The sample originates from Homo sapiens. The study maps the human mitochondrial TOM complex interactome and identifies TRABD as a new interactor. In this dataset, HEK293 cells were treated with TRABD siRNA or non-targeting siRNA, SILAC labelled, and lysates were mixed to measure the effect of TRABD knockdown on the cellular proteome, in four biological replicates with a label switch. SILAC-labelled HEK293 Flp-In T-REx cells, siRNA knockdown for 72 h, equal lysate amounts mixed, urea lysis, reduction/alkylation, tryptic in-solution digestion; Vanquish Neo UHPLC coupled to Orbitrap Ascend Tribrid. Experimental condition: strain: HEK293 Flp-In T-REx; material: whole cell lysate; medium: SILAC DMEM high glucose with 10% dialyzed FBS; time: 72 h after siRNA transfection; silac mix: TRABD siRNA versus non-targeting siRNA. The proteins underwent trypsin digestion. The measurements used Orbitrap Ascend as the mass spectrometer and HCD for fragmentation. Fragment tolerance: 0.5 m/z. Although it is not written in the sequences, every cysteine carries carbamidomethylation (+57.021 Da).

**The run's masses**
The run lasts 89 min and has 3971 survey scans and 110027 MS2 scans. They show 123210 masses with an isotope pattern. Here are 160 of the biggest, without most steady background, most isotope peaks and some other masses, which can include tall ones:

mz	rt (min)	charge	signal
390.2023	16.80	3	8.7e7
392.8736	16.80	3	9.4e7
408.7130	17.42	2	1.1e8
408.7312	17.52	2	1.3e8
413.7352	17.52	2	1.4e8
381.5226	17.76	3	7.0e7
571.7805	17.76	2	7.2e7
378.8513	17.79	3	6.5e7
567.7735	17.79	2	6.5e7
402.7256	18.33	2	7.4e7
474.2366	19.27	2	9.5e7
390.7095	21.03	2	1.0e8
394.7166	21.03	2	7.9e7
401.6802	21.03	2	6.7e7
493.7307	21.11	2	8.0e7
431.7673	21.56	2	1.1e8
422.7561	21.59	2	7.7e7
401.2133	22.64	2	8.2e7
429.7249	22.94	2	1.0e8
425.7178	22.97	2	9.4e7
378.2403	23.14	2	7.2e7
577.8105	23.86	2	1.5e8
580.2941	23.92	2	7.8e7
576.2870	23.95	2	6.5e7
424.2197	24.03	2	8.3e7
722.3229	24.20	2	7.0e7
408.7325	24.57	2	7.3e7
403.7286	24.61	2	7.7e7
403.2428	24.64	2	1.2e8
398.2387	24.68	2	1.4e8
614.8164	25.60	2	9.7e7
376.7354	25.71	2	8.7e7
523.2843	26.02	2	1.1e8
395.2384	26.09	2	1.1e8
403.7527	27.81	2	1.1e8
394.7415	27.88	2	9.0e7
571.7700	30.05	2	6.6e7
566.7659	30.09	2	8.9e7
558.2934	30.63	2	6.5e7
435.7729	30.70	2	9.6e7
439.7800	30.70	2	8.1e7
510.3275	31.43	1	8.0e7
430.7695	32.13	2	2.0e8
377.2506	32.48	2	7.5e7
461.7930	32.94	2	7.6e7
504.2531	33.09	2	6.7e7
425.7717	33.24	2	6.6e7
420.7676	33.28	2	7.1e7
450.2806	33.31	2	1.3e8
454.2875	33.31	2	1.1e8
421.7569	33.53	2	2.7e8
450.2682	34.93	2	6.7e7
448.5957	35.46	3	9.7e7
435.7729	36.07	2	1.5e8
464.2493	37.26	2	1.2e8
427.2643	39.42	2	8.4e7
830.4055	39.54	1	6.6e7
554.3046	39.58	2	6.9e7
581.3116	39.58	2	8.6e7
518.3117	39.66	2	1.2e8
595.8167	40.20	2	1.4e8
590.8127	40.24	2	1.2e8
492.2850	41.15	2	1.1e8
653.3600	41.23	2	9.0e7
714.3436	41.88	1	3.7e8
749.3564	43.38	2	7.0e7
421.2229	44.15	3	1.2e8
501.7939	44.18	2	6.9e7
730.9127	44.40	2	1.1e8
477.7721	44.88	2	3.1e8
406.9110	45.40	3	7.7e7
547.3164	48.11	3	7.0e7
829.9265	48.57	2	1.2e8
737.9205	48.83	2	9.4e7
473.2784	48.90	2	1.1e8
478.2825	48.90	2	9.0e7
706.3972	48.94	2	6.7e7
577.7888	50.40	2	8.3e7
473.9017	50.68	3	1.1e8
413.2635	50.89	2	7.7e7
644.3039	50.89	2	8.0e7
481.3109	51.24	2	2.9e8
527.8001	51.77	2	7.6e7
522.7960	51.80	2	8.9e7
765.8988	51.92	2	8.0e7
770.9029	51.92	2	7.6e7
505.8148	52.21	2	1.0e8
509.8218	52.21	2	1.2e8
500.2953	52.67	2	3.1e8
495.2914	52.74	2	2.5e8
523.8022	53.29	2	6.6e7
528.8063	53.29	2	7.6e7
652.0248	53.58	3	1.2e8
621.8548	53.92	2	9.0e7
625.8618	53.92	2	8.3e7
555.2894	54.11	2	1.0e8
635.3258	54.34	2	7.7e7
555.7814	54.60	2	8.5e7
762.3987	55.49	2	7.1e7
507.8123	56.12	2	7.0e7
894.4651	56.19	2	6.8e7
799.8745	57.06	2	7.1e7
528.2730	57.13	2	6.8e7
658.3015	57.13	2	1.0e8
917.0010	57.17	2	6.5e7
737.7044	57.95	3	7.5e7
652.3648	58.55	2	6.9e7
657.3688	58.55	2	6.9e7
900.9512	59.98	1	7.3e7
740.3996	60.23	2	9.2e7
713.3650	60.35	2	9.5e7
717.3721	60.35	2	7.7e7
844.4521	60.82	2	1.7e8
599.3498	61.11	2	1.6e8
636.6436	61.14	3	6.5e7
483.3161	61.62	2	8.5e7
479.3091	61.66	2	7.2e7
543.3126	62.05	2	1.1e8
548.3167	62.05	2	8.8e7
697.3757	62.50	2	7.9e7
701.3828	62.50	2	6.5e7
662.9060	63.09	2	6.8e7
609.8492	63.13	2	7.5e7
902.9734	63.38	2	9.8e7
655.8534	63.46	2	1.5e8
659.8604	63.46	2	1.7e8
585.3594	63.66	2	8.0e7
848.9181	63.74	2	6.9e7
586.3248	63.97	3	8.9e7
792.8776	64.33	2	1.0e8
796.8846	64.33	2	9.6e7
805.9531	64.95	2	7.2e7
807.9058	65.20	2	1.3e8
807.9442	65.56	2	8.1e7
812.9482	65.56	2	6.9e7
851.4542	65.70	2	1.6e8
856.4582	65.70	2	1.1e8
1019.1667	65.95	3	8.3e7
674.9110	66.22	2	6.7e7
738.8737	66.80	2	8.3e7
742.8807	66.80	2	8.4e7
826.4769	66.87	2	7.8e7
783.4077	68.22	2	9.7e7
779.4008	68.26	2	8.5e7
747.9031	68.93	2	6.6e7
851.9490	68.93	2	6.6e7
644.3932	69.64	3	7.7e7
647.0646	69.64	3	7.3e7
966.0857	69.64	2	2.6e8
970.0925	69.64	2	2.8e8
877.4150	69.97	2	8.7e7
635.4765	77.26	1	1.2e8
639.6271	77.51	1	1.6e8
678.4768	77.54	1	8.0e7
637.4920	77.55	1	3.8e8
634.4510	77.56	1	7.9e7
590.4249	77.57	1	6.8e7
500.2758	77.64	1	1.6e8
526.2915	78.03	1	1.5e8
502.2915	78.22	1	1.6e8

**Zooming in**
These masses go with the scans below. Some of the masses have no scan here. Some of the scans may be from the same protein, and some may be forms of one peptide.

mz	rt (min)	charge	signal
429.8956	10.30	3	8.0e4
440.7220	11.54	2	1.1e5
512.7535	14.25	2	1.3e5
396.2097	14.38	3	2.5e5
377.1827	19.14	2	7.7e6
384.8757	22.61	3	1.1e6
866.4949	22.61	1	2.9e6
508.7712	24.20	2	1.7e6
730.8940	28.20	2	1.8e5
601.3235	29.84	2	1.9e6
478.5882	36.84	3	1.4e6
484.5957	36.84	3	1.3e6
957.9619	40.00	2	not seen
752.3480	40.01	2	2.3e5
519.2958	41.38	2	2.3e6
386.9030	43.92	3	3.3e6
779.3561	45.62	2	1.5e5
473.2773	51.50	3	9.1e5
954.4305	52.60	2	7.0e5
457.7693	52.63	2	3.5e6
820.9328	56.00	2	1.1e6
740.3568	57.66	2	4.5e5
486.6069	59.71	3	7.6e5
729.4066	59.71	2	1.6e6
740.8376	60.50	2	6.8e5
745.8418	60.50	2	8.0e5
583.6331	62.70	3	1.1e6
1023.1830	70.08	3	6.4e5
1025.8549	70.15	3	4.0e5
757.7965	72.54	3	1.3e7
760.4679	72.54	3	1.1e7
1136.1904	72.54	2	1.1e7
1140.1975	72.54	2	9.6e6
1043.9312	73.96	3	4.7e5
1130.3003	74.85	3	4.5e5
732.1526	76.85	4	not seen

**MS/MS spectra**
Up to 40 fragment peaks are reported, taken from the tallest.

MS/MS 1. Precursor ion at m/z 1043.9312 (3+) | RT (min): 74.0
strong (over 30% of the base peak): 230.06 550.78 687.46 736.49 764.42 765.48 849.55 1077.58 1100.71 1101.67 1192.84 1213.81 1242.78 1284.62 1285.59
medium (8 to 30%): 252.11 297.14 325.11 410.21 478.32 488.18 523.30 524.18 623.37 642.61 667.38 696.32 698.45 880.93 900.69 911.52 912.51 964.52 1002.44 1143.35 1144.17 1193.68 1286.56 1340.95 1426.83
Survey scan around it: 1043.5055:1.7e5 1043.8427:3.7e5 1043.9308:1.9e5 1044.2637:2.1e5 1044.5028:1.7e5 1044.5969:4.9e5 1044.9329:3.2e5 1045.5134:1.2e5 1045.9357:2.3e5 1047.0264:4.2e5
Candidate sequences:
  NDEELNK(+8)LLGGVTIAQGGVLPNIQAVLLPK(+8) [90%]
From: Histone H2AX (H2AX, P16104) (or a close relative)
Identified fragments:
230.06 → b2
252.11 → y2
478.32 → y4
488.18 → b4
550.78 → y10++
696.32 → b13++
880.93 → b17++
900.69 → b18-H2O++
911.52 → y18-H2O++
964.52 → b8
1077.58 → b9
1100.71 → y10
1101.67 → y10 M+1
1213.81 → y11
1426.83 → y14

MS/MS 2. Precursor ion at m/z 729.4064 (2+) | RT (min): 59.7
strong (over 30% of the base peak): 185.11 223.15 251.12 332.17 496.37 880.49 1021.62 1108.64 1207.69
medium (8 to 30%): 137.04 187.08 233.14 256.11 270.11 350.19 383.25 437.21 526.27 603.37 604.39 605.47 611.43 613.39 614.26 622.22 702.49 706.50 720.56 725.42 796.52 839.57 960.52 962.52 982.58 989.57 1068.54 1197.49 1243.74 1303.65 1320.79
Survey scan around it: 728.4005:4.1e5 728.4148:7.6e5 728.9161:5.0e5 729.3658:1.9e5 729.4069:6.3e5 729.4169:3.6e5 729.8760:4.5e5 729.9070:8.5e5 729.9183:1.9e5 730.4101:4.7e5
Candidate sequences:
  HLVSPEALDLLDK(+8) [99%]
From: Casein kinase II subunit alpha' (CSNK2A2, P19784)
Identified fragments:
223.15 → a2
233.14 → b2-H2O
251.12 → b2
270.11 → y2
332.17 → b3-H2O or b6++
350.19 → b3
383.25 → y3
437.21 → b4
496.37 → y4
604.39 → y11++
611.43 → y5
706.50 → y6-H2O
720.56 → precursor-H2O++
962.52 → b9
1021.62 → y9
1108.64 → y10
1207.69 → y11
1303.65 → b12
1320.79 → y12

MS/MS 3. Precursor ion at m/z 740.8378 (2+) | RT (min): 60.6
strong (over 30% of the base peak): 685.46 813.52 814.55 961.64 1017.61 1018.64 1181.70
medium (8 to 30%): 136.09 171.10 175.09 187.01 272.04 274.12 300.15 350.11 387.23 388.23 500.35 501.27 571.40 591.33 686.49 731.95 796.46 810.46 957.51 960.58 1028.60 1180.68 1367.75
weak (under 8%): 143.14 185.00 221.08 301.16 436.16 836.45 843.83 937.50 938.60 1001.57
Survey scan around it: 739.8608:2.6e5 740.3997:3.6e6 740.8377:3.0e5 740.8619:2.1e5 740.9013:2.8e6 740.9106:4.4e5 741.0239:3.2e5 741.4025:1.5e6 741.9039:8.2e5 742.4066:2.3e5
Candidate sequences:
  MSAYAFFVQTCR [90%]
From: High mobility group protein B3 (HMGB3, O15347)
Identified fragments:
136.09 → Imm-Y
175.09 → y1
272.04 → b3-H2O
436.16 → y3
731.95 → precursor-H2O++
810.46 → y6
957.51 → y7
1028.60 → y8

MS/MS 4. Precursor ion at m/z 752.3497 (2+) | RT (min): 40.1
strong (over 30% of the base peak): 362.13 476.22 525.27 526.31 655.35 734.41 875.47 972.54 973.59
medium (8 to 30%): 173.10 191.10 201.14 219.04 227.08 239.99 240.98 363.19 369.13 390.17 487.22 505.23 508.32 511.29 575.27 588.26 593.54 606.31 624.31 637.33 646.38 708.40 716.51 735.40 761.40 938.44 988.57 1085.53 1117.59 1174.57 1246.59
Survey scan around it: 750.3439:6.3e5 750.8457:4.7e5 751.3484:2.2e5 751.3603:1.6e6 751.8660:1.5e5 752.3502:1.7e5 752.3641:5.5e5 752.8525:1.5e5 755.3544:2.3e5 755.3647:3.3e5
Candidate sequences:
  EQEELNDAVGFSR(+10) [99%]
From: Poly(A)-specific ribonuclease PARN (PARN, O95453)
Identified fragments:
239.99 → b2-H2O
369.13 → b3-H2O
476.22 → y4
575.27 → y5
646.38 → y6
761.40 → y7
875.47 → y8
988.57 → y9
1085.53 → b10
1117.59 → y10
1246.59 → y11

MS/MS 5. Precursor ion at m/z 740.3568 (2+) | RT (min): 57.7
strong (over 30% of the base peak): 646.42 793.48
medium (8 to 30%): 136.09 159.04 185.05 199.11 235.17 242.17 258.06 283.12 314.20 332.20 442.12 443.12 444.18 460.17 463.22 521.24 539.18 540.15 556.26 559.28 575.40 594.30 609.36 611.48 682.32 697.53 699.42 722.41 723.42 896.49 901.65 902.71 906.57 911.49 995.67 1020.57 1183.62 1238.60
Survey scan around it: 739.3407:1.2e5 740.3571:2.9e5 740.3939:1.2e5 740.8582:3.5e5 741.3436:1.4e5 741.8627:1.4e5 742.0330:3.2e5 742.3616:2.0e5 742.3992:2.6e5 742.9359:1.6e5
Candidate sequences:
  EDTNNLFSVQFR(+10) [99%]
From: Presequence protease, mitochondrial (PITRM1, Q5JRX3)
Identified fragments:
185.05 → y1
314.20 → y2-H2O
332.20 → y2
442.12 → b4-H2O
460.17 → b4 or y3
556.26 → b5-H2O
559.28 → y4
609.36 → y10-H2O++
646.42 → y5
793.48 → y6
906.57 → y7
1020.57 → y8

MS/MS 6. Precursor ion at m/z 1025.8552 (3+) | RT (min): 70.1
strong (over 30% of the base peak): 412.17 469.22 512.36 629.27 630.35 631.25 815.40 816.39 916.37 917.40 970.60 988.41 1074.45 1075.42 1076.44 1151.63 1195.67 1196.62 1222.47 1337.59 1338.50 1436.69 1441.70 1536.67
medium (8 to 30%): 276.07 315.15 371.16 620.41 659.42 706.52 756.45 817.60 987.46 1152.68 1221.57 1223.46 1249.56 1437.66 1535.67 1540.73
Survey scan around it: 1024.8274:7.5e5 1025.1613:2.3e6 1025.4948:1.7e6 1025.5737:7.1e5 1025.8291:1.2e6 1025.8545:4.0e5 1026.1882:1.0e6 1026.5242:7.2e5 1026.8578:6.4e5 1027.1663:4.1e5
Candidate sequences: not identified

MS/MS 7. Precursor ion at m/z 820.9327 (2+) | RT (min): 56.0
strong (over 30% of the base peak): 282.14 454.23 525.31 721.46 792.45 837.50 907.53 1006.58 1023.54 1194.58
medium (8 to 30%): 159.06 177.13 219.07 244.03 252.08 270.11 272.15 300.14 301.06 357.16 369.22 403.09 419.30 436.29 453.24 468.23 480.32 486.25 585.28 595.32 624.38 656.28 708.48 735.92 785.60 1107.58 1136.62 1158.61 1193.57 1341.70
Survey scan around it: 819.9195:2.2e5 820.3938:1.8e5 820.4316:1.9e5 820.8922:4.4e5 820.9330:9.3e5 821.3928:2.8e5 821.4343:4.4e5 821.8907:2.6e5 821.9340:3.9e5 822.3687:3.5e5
Candidate sequences:
  LSVFSTVDAPVAPSDK(+8) [99%]
From: Presequence protease, mitochondrial (PITRM1, Q5JRX3)
Identified fragments:
252.08 → y2-H2O
270.11 → y2
272.15 → a3
282.14 → b3-H2O
300.14 → b3
357.16 → y3
419.30 → a4
436.29 → y4-H2O
454.23 → y4
525.31 → y5
624.38 → y6
721.46 → y7
792.45 → y8
907.53 → y9
1006.58 → y10
1107.58 → y11
1194.58 → y12
1341.70 → y13

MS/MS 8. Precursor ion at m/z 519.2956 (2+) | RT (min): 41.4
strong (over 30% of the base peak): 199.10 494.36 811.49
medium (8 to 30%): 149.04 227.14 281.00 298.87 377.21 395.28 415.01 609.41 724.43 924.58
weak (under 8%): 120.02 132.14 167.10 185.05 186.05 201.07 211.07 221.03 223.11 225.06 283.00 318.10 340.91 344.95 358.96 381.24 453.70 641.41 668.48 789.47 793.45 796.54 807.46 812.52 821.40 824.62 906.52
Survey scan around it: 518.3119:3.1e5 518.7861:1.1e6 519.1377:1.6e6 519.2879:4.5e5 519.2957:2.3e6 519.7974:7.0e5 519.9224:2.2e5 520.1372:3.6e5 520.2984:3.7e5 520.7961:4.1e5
Candidate sequences:
  ILSDDVPIR(+10) [99%]
From: UV excision repair protein RAD23 homolog A (RAD23A, P54725)
Identified fragments:
167.10 → y1-H2O
185.05 → y1
199.10 → a2
227.14 → b2
377.21 → y3-H2O
395.28 → y3
494.36 → y4
609.41 → y5
724.43 → y6
793.45 → y7-H2O
811.49 → y7
812.52 → y7 M+1
906.52 → y8-H2O
924.58 → y8

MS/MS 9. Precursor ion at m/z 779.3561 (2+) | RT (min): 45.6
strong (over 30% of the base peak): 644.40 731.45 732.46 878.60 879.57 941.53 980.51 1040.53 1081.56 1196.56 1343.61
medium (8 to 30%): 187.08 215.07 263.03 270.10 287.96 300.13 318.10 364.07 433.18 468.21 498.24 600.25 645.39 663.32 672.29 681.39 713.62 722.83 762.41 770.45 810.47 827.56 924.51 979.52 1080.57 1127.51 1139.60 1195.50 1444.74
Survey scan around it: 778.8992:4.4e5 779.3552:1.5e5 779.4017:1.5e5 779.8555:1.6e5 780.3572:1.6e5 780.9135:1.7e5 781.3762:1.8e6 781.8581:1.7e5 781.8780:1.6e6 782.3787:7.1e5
Candidate sequences:
  LGEMWNNLNDSEK(+8) [99%]
From: High mobility group protein B3 (HMGB3, O15347)
Identified fragments:
300.13 → b3
468.21 → y4-H2O
600.25 → y5
722.83 → y12++
731.45 → b6
770.45 → precursor-H2O++
810.47 → y7-NH3
827.56 → y7
924.51 → y8-NH3
941.53 → y8
1127.51 → y9
1444.74 → y12

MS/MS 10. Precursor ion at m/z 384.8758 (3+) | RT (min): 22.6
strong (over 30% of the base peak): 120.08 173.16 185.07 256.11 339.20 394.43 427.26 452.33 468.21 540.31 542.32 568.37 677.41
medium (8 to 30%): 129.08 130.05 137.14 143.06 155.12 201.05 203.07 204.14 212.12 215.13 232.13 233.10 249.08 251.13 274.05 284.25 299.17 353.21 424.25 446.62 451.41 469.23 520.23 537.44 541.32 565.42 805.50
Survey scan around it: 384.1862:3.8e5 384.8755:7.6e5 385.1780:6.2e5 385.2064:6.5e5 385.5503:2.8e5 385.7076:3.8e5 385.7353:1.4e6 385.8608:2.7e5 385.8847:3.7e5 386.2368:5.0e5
Candidate sequences:
  IFSQHLQNR(+10) [99%]
From: Presequence protease, mitochondrial (PITRM1, Q5JRX3)
Identified fragments:
120.08 → Imm-F
185.07 → y1
233.10 → a2
299.17 → y2
339.20 → y5++
427.26 → y3
446.62 → y7++
520.23 → y8++
540.31 → y4
541.32 → y4 M+1
677.41 → y5
805.50 → y6

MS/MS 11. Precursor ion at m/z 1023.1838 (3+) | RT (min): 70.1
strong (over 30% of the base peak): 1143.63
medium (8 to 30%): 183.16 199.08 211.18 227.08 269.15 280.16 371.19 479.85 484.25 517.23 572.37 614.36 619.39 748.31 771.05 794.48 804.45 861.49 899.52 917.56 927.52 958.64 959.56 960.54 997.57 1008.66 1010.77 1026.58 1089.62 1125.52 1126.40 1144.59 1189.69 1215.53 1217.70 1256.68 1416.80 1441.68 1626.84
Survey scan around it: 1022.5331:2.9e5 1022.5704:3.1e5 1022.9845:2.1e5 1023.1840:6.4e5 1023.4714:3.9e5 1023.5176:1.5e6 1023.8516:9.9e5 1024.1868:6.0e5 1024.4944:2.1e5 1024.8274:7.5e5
Candidate sequences:
  LLPDHTYSVVSGGDPLCIPELTWEQLK [90%]
From: Presequence protease, mitochondrial (PITRM1, Q5JRX3)
Identified fragments:
199.08 → a2
227.08 → b2
371.19 → y3-NH3
517.23 → y4
572.37 → y9++
804.45 → y6
899.52 → y7-H2O
917.56 → y7
927.52 → b8
1026.58 → b9
1125.52 → b10
1126.40 → b10 M+1
1143.63 → y9
1144.59 → y9 M+1
1256.68 → y10
1416.80 → y11
1441.68 → b14
1626.84 → y13

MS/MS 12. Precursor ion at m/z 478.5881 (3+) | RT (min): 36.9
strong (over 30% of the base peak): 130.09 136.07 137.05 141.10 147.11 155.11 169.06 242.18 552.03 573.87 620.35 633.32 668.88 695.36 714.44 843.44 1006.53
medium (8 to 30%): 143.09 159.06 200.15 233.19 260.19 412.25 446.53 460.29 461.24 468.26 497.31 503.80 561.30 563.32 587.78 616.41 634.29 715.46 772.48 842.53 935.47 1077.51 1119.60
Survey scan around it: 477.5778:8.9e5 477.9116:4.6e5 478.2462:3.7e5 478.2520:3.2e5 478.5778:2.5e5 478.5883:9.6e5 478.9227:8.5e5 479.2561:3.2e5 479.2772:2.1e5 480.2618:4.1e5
Candidate sequences:
  PAYFQRPENALK [99%]
From: Eukaryotic translation initiation factor 3 subunit A (EIF3A, Q14152)
Identified fragments:
136.07 → Imm-Y
141.10 → a2
147.11 → y1
169.06 → b2
242.18 → y2-H2O
260.19 → y2
446.53 → y11+++
552.03 → y9++
587.78 → b10++
633.32 → y10++
668.88 → y11++

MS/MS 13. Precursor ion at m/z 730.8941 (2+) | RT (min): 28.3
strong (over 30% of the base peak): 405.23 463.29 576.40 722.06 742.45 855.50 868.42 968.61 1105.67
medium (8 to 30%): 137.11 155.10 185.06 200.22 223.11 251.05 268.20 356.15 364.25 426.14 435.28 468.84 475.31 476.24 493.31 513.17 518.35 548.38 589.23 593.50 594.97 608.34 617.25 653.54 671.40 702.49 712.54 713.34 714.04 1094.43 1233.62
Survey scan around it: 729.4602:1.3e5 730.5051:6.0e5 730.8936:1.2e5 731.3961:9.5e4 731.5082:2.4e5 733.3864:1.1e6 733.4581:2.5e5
Candidate sequences:
  QVQHILASASPSGR(+10) [99%]
From: Protein transport protein Sec31A (SEC31A, O94979)
Identified fragments:
185.06 → y1
200.22 → a2
356.15 → b3
426.14 → y4
475.31 → b4-H2O
476.24 → b4-NH3
493.31 → b4
513.17 → y5
518.35 → b10++
589.23 → b5-NH3
608.34 → y12-H2O++
671.40 → y7
702.49 → b6-NH3
722.06 → precursor-H2O++
742.45 → y8
855.50 → y9
968.61 → y10
1105.67 → y11
1233.62 → y12

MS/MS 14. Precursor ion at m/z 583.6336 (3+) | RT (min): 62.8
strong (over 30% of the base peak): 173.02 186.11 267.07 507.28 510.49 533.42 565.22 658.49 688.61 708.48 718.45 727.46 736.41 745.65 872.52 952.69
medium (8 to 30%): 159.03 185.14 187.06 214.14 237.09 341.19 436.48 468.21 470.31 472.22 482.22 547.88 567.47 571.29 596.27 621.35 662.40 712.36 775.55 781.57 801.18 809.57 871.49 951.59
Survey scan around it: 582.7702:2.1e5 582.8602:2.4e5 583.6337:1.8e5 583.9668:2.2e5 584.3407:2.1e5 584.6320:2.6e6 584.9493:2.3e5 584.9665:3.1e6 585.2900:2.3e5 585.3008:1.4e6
Candidate sequences:
  FFTYGNFPLEQHLK(+8) [99%]
From: Presequence protease, mitochondrial (PITRM1, Q5JRX3)
Identified fragments:
267.07 → a2 or y4++
510.49 → y8++
533.42 → y4
567.47 → y9++
596.27 → y10++
662.40 → y5
712.36 → b6-H2O
775.55 → y6
872.52 → y7

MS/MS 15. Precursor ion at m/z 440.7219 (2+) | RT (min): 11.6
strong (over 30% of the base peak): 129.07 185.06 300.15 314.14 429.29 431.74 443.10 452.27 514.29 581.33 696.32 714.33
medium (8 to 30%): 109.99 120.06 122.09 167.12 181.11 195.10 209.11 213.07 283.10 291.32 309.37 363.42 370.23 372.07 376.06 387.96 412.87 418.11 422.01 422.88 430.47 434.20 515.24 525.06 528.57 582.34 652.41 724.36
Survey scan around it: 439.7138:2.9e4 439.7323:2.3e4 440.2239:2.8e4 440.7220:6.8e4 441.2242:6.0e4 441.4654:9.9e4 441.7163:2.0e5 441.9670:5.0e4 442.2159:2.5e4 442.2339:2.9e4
Candidate sequences:
  R(+10)GLDEDR(+10) [98%]
From: Eukaryotic translation initiation factor 3 subunit A (EIF3A, Q14152)
Identified fragments:
167.12 → y1-H2O
185.06 → y1
283.10 → y2-NH3
291.32 → b5++
300.15 → y2
309.37 → a3
429.29 → y3
430.47 → y3 M+1
431.74 → precursor-H2O++
434.20 → b4-H2O
452.27 → b4
581.33 → b5
696.32 → b6
714.33 → y6

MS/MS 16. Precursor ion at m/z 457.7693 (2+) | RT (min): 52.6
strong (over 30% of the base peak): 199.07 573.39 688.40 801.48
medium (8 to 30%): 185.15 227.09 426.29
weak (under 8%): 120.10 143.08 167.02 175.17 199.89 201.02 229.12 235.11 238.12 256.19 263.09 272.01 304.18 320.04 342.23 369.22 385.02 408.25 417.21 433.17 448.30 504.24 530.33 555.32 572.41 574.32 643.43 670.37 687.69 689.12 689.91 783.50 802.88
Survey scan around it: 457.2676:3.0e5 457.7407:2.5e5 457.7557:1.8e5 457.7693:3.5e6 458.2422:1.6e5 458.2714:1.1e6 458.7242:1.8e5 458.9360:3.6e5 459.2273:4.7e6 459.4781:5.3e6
Candidate sequences:
  ILDFGLAR(+10) [85%]
  LIDFGLAR(+10) [5%]
  IIDFGLAR(+10) [5%]
From: Mitogen-activated protein kinase 9 (MAPK9, P45984) (or a close relative)
Identified fragments (best match):
120.10 → Imm-F
185.15 → y1
199.07 → a2
227.09 → b2
238.12 → y2-H2O
256.19 → y2
342.23 → b3
369.22 → y3
408.25 → y4-H2O
426.29 → y4
555.32 → y5-H2O
573.39 → y5
574.32 → y5 M+1
670.37 → y6-H2O
688.40 → y6
783.50 → y7-H2O
801.48 → y7

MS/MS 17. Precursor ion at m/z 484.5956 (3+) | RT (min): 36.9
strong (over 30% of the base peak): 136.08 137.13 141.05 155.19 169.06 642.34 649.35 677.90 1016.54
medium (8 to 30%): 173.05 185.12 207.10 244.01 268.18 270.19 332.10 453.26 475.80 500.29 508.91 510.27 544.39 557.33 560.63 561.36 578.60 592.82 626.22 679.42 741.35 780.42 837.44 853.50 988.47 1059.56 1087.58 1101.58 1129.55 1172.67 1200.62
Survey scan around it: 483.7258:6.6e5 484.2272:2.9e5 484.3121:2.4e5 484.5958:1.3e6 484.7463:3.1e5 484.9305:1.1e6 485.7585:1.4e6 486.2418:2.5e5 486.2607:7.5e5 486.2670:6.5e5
Against scan 12, the neutral mass is about 18.02 Da heavier. The peaks in common include scan 12's b2. Shifted by that mass, divided by the ion's charge: scan 12's y9++ to 560.63, y10++ to 642.34, y11++ to 677.90.
Candidate sequences:
  PAYFQR(+10)PENALK(+8) [99%]
From: Eukaryotic translation initiation factor 3 subunit A (EIF3A, Q14152)
Identified fragments:
136.08 → Imm-Y
137.13 → y1-H2O
141.05 → a2
155.19 → y1
169.06 → b2
268.18 → y2
332.10 → b3
453.26 → y4
500.29 → b8++
557.33 → b9++
560.63 → y9++
592.82 → b10++
642.34 → y10++
649.35 → b11++
677.90 → y11++
679.42 → y6

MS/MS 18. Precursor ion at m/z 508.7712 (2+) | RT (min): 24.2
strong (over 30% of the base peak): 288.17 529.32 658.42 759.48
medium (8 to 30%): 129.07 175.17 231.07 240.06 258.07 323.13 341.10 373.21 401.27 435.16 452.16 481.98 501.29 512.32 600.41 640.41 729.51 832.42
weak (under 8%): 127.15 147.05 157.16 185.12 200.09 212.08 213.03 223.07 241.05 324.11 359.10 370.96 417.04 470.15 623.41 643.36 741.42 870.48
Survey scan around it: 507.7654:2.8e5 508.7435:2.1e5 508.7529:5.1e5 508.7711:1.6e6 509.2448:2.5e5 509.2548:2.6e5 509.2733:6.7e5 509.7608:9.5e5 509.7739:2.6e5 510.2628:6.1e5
Candidate sequences:
  EQTEQILR [90%]
  AESEIQAIR [5%]
Identified fragments (best match):
157.16 → y1-H2O
175.17 → y1
240.06 → b2-H2O
258.07 → b2
288.17 → y2
341.10 → b3-H2O
359.10 → b3
401.27 → y3
470.15 → b4-H2O
512.32 → y4-NH3
529.32 → y4
640.41 → y5-H2O
658.42 → y5
741.42 → y6-H2O
759.48 → y6
870.48 → y7-NH3

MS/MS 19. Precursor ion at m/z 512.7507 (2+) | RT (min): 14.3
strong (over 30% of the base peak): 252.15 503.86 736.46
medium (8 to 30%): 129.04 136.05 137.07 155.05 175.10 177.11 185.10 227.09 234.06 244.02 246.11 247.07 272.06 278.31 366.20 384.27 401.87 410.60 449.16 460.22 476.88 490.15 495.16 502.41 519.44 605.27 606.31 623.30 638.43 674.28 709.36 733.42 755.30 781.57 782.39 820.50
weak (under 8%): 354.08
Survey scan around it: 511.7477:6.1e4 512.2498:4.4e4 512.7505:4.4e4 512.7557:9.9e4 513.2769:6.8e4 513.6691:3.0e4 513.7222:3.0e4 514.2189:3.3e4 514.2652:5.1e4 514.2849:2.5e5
Candidate sequences:
  QCLQENPK(+8) [99%]
From: Presequence protease, mitochondrial (PITRM1, Q5JRX3)
Identified fragments:
155.05 → y1
234.06 → y2-H2O
252.15 → y2
272.06 → b2-NH3
366.20 → y3
495.16 → y4
503.86 → precursor-H2O++
605.27 → y5-H2O
606.31 → y5-NH3
623.30 → y5
736.46 → y6
755.30 → b6-H2O

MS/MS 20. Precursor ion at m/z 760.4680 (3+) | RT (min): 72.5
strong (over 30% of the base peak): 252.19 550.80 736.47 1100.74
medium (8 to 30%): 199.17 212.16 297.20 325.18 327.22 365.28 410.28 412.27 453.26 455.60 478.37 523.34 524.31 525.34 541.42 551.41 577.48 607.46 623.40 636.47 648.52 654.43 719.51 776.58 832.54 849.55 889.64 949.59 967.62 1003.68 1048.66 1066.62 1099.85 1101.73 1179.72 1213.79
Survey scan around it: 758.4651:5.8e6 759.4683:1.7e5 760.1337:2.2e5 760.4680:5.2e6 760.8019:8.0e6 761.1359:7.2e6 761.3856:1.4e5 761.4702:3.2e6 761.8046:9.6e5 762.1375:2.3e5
Compared with scan 1, this peptide measures about 850.39 Da lighter. Shared peaks include that scan's y2, y4, y10, y10++ and y11.
Candidate sequences:
  LLGGVTIAQGGVLPNIQAVLLPK(+8) [99%]
From: Histone H2AX (H2AX, P16104) (or a close relative)
Identified fragments:
199.17 → a2
252.19 → y2
365.28 → y3
478.37 → y4
523.34 → b6-H2O
541.42 → b6
550.80 → y10++
577.48 → y5
607.46 → y11++
636.47 → b7-H2O
648.52 → y6
654.43 → b7
776.58 → y7
889.64 → y8
967.62 → b11
1003.68 → y9
1048.66 → b12-H2O
1066.62 → b12
1100.74 → y10
1101.73 → y10 M+1
1179.72 → b13
1213.79 → y11

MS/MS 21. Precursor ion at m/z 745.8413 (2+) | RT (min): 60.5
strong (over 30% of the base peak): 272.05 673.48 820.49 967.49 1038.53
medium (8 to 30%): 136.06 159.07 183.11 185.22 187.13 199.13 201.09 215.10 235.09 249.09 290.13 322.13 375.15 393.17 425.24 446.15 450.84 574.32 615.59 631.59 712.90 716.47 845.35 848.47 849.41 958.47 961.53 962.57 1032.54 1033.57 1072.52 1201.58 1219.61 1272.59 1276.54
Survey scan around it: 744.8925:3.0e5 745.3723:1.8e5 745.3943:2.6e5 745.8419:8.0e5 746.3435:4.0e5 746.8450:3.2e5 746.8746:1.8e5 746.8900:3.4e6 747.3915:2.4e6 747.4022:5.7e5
Compared with scan 3, this peptide measures about 10.01 Da heavier. Shifted by that mass: that scan's y1 to 185.22, y3 to 446.15, y6 to 820.49, y7 to 967.49, y8 to 1038.53.
Candidate sequences:
  MSAYAFFVQTCR(+10) [99%]
From: High mobility group protein B3 (HMGB3, O15347)
Identified fragments:
136.06 → Imm-Y
185.22 → y1
201.09 → b2-H2O
272.05 → b3-H2O
290.13 → b3
425.24 → a4
446.15 → y3
574.32 → y4
673.48 → y5
820.49 → y6
967.49 → y7
1038.53 → y8
1201.58 → y9
1272.59 → y10

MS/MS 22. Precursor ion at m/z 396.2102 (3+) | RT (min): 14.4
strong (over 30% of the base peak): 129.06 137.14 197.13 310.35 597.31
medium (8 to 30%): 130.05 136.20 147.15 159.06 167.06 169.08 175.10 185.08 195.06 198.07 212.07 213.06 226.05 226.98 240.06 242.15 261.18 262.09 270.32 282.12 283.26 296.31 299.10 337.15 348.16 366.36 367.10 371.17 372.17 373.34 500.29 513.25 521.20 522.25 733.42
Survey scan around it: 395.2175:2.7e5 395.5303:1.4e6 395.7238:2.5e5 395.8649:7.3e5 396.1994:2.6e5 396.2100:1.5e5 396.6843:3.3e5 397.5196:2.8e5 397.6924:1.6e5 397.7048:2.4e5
Candidate sequences:
  QEPVK(+8)PEEGR(+10) [99%]
From: Transforming protein RhoA (RHOA, P61586)
Identified fragments:
167.06 → y1-H2O
185.08 → y1
240.06 → b2-H2O
242.15 → y2
299.10 → y5++
337.15 → b3-H2O
367.10 → y6++
371.17 → y3
500.29 → y4
597.31 → y5
733.42 → y6

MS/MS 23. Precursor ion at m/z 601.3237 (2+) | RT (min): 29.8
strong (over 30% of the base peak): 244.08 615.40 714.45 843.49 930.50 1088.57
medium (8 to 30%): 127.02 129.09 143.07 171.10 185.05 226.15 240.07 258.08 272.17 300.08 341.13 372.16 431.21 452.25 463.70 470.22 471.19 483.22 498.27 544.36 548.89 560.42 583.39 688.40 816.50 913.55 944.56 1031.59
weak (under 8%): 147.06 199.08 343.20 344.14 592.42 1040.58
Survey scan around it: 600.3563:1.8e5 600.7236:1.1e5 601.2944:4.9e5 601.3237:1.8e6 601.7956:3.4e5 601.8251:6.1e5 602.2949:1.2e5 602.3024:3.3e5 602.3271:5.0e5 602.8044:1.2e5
Candidate sequences:
  LGSTEVASNVPK [99%]
From: YTH domain-containing family protein 2 (YTHDF2, Q9Y5A9)
Identified fragments:
129.09 → y1-H2O
143.07 → a2
147.06 → y1
171.10 → b2
226.15 → y2-H2O
240.07 → b3-H2O
244.08 → y2
258.08 → b3
341.13 → b4-H2O
343.20 → y3
470.22 → b5-H2O
544.36 → y5
592.42 → precursor-H2O++
615.40 → y6
714.45 → y7
843.49 → y8
930.50 → a10
944.56 → y9
1031.59 → y10
1088.57 → y11

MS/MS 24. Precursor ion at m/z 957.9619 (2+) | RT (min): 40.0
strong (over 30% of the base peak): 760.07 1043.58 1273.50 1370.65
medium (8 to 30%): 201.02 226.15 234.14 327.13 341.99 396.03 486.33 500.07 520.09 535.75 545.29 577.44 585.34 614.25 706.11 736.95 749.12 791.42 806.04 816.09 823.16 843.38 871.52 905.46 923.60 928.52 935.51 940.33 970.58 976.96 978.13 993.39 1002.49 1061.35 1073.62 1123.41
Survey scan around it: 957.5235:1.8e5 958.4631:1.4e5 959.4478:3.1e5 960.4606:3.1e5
Candidate sequences:
  SLSEQPVMDTATATEQAK(+8) [85%]
From: Negative elongation factor E (NELFE, P18615)
Identified fragments:
201.02 → b2
226.15 → y2
545.29 → b5
614.25 → a6
905.46 → y17-H2O++
928.52 → y9
1043.58 → y10
1273.50 → y12
1370.65 → y13

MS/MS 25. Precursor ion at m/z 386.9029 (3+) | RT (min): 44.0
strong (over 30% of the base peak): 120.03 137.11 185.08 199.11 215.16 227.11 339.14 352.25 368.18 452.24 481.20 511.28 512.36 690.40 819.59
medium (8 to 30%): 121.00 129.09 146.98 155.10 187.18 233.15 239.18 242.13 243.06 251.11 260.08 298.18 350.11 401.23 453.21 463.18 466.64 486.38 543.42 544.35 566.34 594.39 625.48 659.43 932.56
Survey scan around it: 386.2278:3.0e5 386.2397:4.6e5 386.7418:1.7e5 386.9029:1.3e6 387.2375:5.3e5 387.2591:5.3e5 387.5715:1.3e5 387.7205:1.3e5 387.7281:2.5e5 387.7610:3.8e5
Candidate sequences:
  LLLETHLPSK(+8) [99%]
From: Nucleolar protein 56 (NOP56, O00567)
Identified fragments:
137.11 → y1-H2O
155.10 → y1
199.11 → a2
227.11 → b2
242.13 → y2
339.14 → y3
401.23 → y7-H2O++
452.24 → y4
466.64 → y8++
690.40 → y6
932.56 → y8

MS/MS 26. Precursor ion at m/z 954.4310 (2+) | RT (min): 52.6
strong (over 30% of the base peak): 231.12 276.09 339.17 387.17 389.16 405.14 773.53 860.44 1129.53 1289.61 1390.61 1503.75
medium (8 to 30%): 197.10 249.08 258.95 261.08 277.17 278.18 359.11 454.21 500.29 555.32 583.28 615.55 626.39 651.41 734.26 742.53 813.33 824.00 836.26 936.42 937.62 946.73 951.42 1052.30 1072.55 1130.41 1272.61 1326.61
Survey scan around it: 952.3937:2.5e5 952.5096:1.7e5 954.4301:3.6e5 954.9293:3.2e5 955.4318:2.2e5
Candidate sequences:
  EFQITCGPDSFATDPSK(+8) [99%]
From: Presequence protease, mitochondrial (PITRM1, Q5JRX3)
Identified fragments:
249.08 → a2
277.17 → b2
339.17 → y3
387.17 → b3-H2O
405.14 → b3
454.21 → y4
500.29 → b4-H2O
555.32 → y5
626.39 → y6
773.53 → y7
836.26 → b7
860.44 → y8
1072.55 → y10
1129.53 → y11
1130.41 → y11 M+1
1272.61 → y12-NH3
1289.61 → y12
1390.61 → y13
1503.75 → y14

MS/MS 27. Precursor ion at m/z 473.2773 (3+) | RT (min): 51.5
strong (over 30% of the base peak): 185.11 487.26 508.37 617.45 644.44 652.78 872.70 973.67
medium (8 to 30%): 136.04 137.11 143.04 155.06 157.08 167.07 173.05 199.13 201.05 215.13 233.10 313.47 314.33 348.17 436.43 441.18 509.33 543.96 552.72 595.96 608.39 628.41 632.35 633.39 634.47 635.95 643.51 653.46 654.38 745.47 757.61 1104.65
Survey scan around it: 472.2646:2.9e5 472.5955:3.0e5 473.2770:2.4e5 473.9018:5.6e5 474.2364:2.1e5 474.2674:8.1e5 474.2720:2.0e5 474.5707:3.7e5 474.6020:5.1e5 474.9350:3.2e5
Candidate sequences:
  IAEMTDIK(+8)PILR(+10) [99%]
From: Presequence protease, mitochondrial (PITRM1, Q5JRX3)
Identified fragments:
157.08 → a2
167.07 → b2-H2O or y1-H2O
185.11 → y1 or b2
314.33 → b3
487.26 → y8++
508.37 → y4
509.33 → y4 M+1
543.96 → y9-H2O++
608.39 → b11-H2O++ or y10-H2O++
617.45 → y10++ or b11++
644.44 → y5
652.78 → y11++
757.61 → y6
872.70 → y7
973.67 → y8
1104.65 → y9

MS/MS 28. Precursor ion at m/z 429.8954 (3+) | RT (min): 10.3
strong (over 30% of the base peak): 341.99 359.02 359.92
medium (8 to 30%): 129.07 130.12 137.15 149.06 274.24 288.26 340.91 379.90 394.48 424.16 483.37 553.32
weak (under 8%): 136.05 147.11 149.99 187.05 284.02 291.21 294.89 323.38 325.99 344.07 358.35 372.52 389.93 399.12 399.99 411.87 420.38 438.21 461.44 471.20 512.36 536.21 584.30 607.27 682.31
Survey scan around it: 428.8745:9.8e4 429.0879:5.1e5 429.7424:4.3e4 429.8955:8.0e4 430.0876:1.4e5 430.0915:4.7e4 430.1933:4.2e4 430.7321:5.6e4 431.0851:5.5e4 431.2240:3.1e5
Candidate sequences:
  R(+10)QEEEESVK(+8)K(+8) [95%]
From: YTH domain-containing family protein 2 (YTHDF2, Q9Y5A9)
Identified fragments:
137.15 → y1-H2O
274.24 → y2-NH3
291.21 → y2
341.99 → b5++
536.21 → b4-NH3
553.32 → b4
682.31 → b5

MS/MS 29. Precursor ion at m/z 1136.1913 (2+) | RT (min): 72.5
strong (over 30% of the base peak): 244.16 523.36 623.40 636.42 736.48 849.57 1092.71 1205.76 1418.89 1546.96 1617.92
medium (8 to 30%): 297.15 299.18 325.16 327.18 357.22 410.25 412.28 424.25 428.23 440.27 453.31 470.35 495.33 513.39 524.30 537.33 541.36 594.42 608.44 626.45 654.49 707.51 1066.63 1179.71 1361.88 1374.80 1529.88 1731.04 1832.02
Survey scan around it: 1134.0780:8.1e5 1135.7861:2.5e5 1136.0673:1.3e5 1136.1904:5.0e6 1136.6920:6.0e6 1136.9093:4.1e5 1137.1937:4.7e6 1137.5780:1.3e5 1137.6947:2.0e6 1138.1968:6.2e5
Compared with scan 20, this peptide measures about 8.01 Da lighter. Recurring here: scan 20's b6, b7, b12 and b13. Moved by the same mass: that scan's y2 to 244.16, y3 to 357.22, y4 to 470.35, y10 to 1092.71, y11 to 1205.76.
Candidate sequences:
  LLGGVTIAQGGVLPNIQAVLLPK [99%]
From: Histone H2AX (H2AX, P16104) (or a close relative)
Identified fragments:
244.16 → y2
357.22 → y3
412.28 → a5
440.27 → b5
453.31 → y4-NH3
470.35 → y4
513.39 → a6
523.36 → b6-H2O
541.36 → b6
623.40 → y6-NH3
626.45 → a7
636.42 → b7-H2O
654.49 → b7
707.51 → b8-H2O
1066.63 → b12
1092.71 → y10
1179.71 → b13
1205.76 → y11
1361.88 → y13
1418.89 → y14
1529.88 → y15-NH3
1546.96 → y15
1617.92 → y16
1731.04 → y17
1832.02 → y18

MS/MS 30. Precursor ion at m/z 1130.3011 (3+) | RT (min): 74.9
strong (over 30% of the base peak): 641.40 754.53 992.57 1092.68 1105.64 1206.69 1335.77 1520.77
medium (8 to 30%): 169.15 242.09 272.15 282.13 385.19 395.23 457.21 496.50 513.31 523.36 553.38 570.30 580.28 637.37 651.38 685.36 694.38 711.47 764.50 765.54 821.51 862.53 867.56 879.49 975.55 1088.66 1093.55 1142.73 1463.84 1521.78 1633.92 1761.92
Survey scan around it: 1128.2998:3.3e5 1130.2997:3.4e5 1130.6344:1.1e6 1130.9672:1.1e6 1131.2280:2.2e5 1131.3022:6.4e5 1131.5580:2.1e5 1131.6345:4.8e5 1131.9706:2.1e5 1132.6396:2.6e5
Candidate sequences:
  QVIQQNPALLPALLQQLGQENPQLLQQISR(+10) [99%]
From: UV excision repair protein RAD23 homolog A (RAD23A, P54725)
Identified fragments:
272.15 → y2
385.19 → y3
513.31 → y4
553.38 → b10++
580.28 → b5-NH3
637.37 → b12++
641.40 → y5
694.38 → b6-NH3
711.47 → b6
754.53 → y6
862.53 → b8-NH3
867.56 → y7
879.49 → b8
975.55 → b9-NH3
992.57 → b9
1088.66 → b10-NH3
1092.68 → y9
1093.55 → y9 M+1
1105.64 → b10
1142.73 → y20++
1206.69 → y10
1335.77 → y11
1463.84 → y12
1520.77 → y13
1521.78 → y13 M+1
1633.92 → y14
1761.92 → y15

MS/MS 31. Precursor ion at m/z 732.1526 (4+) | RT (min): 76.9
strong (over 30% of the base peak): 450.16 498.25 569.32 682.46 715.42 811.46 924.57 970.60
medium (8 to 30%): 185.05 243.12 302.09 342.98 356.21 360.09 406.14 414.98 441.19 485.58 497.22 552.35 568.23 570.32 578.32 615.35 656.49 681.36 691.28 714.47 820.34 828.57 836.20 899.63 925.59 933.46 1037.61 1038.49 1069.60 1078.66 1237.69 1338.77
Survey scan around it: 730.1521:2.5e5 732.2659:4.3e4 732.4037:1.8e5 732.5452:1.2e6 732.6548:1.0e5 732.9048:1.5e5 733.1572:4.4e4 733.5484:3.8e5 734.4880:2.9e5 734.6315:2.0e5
Candidate sequences:
  VGAGAPVYLAAVLEYLTAEILELAGNAAR(+10) [99%]
From: Histone H2AX (H2AX, P16104) (or a close relative)
Identified fragments:
185.05 → y1
356.21 → b5
414.98 → b9++
441.19 → y4
498.25 → y5
552.35 → b7
569.32 → y6
570.32 → y6 M+1
656.49 → b14++
682.46 → y7
715.42 → b8
811.46 → y8
828.57 → b9
836.20 → b17-H2O++
899.63 → b10
924.57 → y9
925.59 → y9 M+1
970.60 → b11
1037.61 → y10
1038.49 → y10 M+1
1069.60 → b12
1237.69 → y12
1338.77 → y13

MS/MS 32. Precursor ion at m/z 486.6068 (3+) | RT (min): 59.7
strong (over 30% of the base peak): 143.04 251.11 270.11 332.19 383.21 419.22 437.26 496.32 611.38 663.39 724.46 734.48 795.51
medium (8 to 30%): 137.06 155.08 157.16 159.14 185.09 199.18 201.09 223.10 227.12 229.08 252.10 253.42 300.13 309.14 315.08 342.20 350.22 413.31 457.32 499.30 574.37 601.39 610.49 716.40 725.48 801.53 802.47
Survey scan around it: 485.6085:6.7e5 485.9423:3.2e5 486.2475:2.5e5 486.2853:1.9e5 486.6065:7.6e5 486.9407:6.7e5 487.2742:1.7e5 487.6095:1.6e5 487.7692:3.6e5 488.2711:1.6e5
The same neutral mass as scan 2, at another charge and at about the same time. The peaks in common include that scan's b2, b3, b4, y2, y3, y4 and y5.
Candidate sequences:
  HLVSPEALDLLDK(+8) [99%]
From: Casein kinase II subunit alpha' (CSNK2A2, P19784)
Identified fragments:
137.06 → y1-H2O
155.08 → y1
223.10 → a2
251.11 → b2
270.11 → y2
332.19 → b6++ or b3-H2O
350.22 → b3
383.21 → y3
419.22 → b4-H2O
437.26 → b4
496.32 → y4
611.38 → y5
663.39 → b6
716.40 → b7-H2O
724.46 → y6
725.48 → y6 M+1
734.48 → b7
795.51 → y7

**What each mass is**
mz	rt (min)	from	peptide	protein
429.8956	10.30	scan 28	R(+10)QEEEESVK(+8)K(+8)	YTHDF2
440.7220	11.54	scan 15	R(+10)GLDEDR(+10)	EIF3A
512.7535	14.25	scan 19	QCLQENPK(+8)	PITRM1
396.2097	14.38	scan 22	QEPVK(+8)PEEGR(+10)	RHOA
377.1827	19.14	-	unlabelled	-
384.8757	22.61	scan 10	IFSQHLQNR(+10)	PITRM1
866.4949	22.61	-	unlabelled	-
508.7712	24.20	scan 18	EQTEQILR	-
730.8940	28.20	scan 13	QVQHILASASPSGR(+10)	SEC31A
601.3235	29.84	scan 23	LGSTEVASNVPK	YTHDF2
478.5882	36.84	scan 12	PAYFQRPENALK	EIF3A
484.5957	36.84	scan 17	PAYFQR(+10)PENALK(+8)	EIF3A
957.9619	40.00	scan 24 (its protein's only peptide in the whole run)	SLSEQPVMDTATATEQAK(+8)	NELFE (rests on one peptide)
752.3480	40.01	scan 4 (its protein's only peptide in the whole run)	EQEELNDAVGFSR(+10)	PARN (rests on one peptide)
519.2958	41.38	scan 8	ILSDDVPIR(+10)	RAD23A
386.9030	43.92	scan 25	LLLETHLPSK(+8)	NOP56
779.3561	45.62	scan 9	LGEMWNNLNDSEK(+8)	HMGB3
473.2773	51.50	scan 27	IAEMTDIK(+8)PILR(+10)	PITRM1
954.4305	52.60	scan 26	EFQITCGPDSFATDPSK(+8)	PITRM1
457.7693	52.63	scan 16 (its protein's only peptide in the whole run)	ILDFGLAR(+10)	MAPK9 (or a close relative) (rests on one peptide)
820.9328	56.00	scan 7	LSVFSTVDAPVAPSDK(+8)	PITRM1
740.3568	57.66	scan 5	EDTNNLFSVQFR(+10)	PITRM1
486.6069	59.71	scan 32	HLVSPEALDLLDK(+8)	CSNK2A2
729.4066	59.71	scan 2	HLVSPEALDLLDK(+8)	CSNK2A2
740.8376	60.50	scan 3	MSAYAFFVQTCR	HMGB3
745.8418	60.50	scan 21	MSAYAFFVQTCR(+10)	HMGB3
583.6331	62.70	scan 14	FFTYGNFPLEQHLK(+8)	PITRM1
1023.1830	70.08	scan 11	LLPDHTYSVVSGGDPLCIPELTWEQLK	PITRM1
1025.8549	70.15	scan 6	unlabelled	-
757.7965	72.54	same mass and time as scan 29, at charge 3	LLGGVTIAQGGVLPNIQAVLLPK	H2AX (or a close relative)
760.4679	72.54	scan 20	LLGGVTIAQGGVLPNIQAVLLPK(+8)	H2AX (or a close relative)
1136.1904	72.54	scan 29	LLGGVTIAQGGVLPNIQAVLLPK	H2AX (or a close relative)
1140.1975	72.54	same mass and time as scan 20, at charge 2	LLGGVTIAQGGVLPNIQAVLLPK(+8)	H2AX (or a close relative)
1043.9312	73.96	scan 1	NDEELNK(+8)LLGGVTIAQGGVLPNIQAVLLPK(+8)	H2AX (or a close relative)
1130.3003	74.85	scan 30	QVIQQNPALLPALLQQLGQENPQLLQQISR(+10)	RAD23A
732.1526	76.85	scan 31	VGAGAPVYLAAVLEYLTAEILELAGNAAR(+10)	H2AX (or a close relative)

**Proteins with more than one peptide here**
- Scans 1, 20, 29 and 31: 3 peptides of Histone H2AX (H2AX, P16104). These scans cover residues 44-72 and 90-119 of its 143 residues. Each could also come from a close relative.
- Scans 3, 9 and 21: 2 peptides of High mobility group protein B3 (HMGB3, O15347). These scans cover residues 13-24 and 127-139 of its 200 residues.
- Scans 5, 7, 10, 11, 14, 19, 26 and 27: 8 peptides of Presequence protease, mitochondrial (PITRM1, Q5JRX3). These scans cover residues 82-93, 216-251, 265-278, 308-324, 476-483, 752-763 and 957-972 of its 1037 residues.
- Scans 8 and 30: 2 peptides of UV excision repair protein RAD23 homolog A (RAD23A, P54725). These scans cover residues 54-62 and 246-275 of its 363 residues.
- Scans 12, 15 and 17: 2 peptides of Eukaryotic translation initiation factor 3 subunit A (EIF3A, Q14152). These scans cover residues 2-13 and 1020-1026 of its 1382 residues.
- Scans 23 and 28: 2 peptides of YTH domain-containing family protein 2 (YTHDF2, Q9Y5A9). These scans cover residues 194-205 and 563-572 of its 579 residues.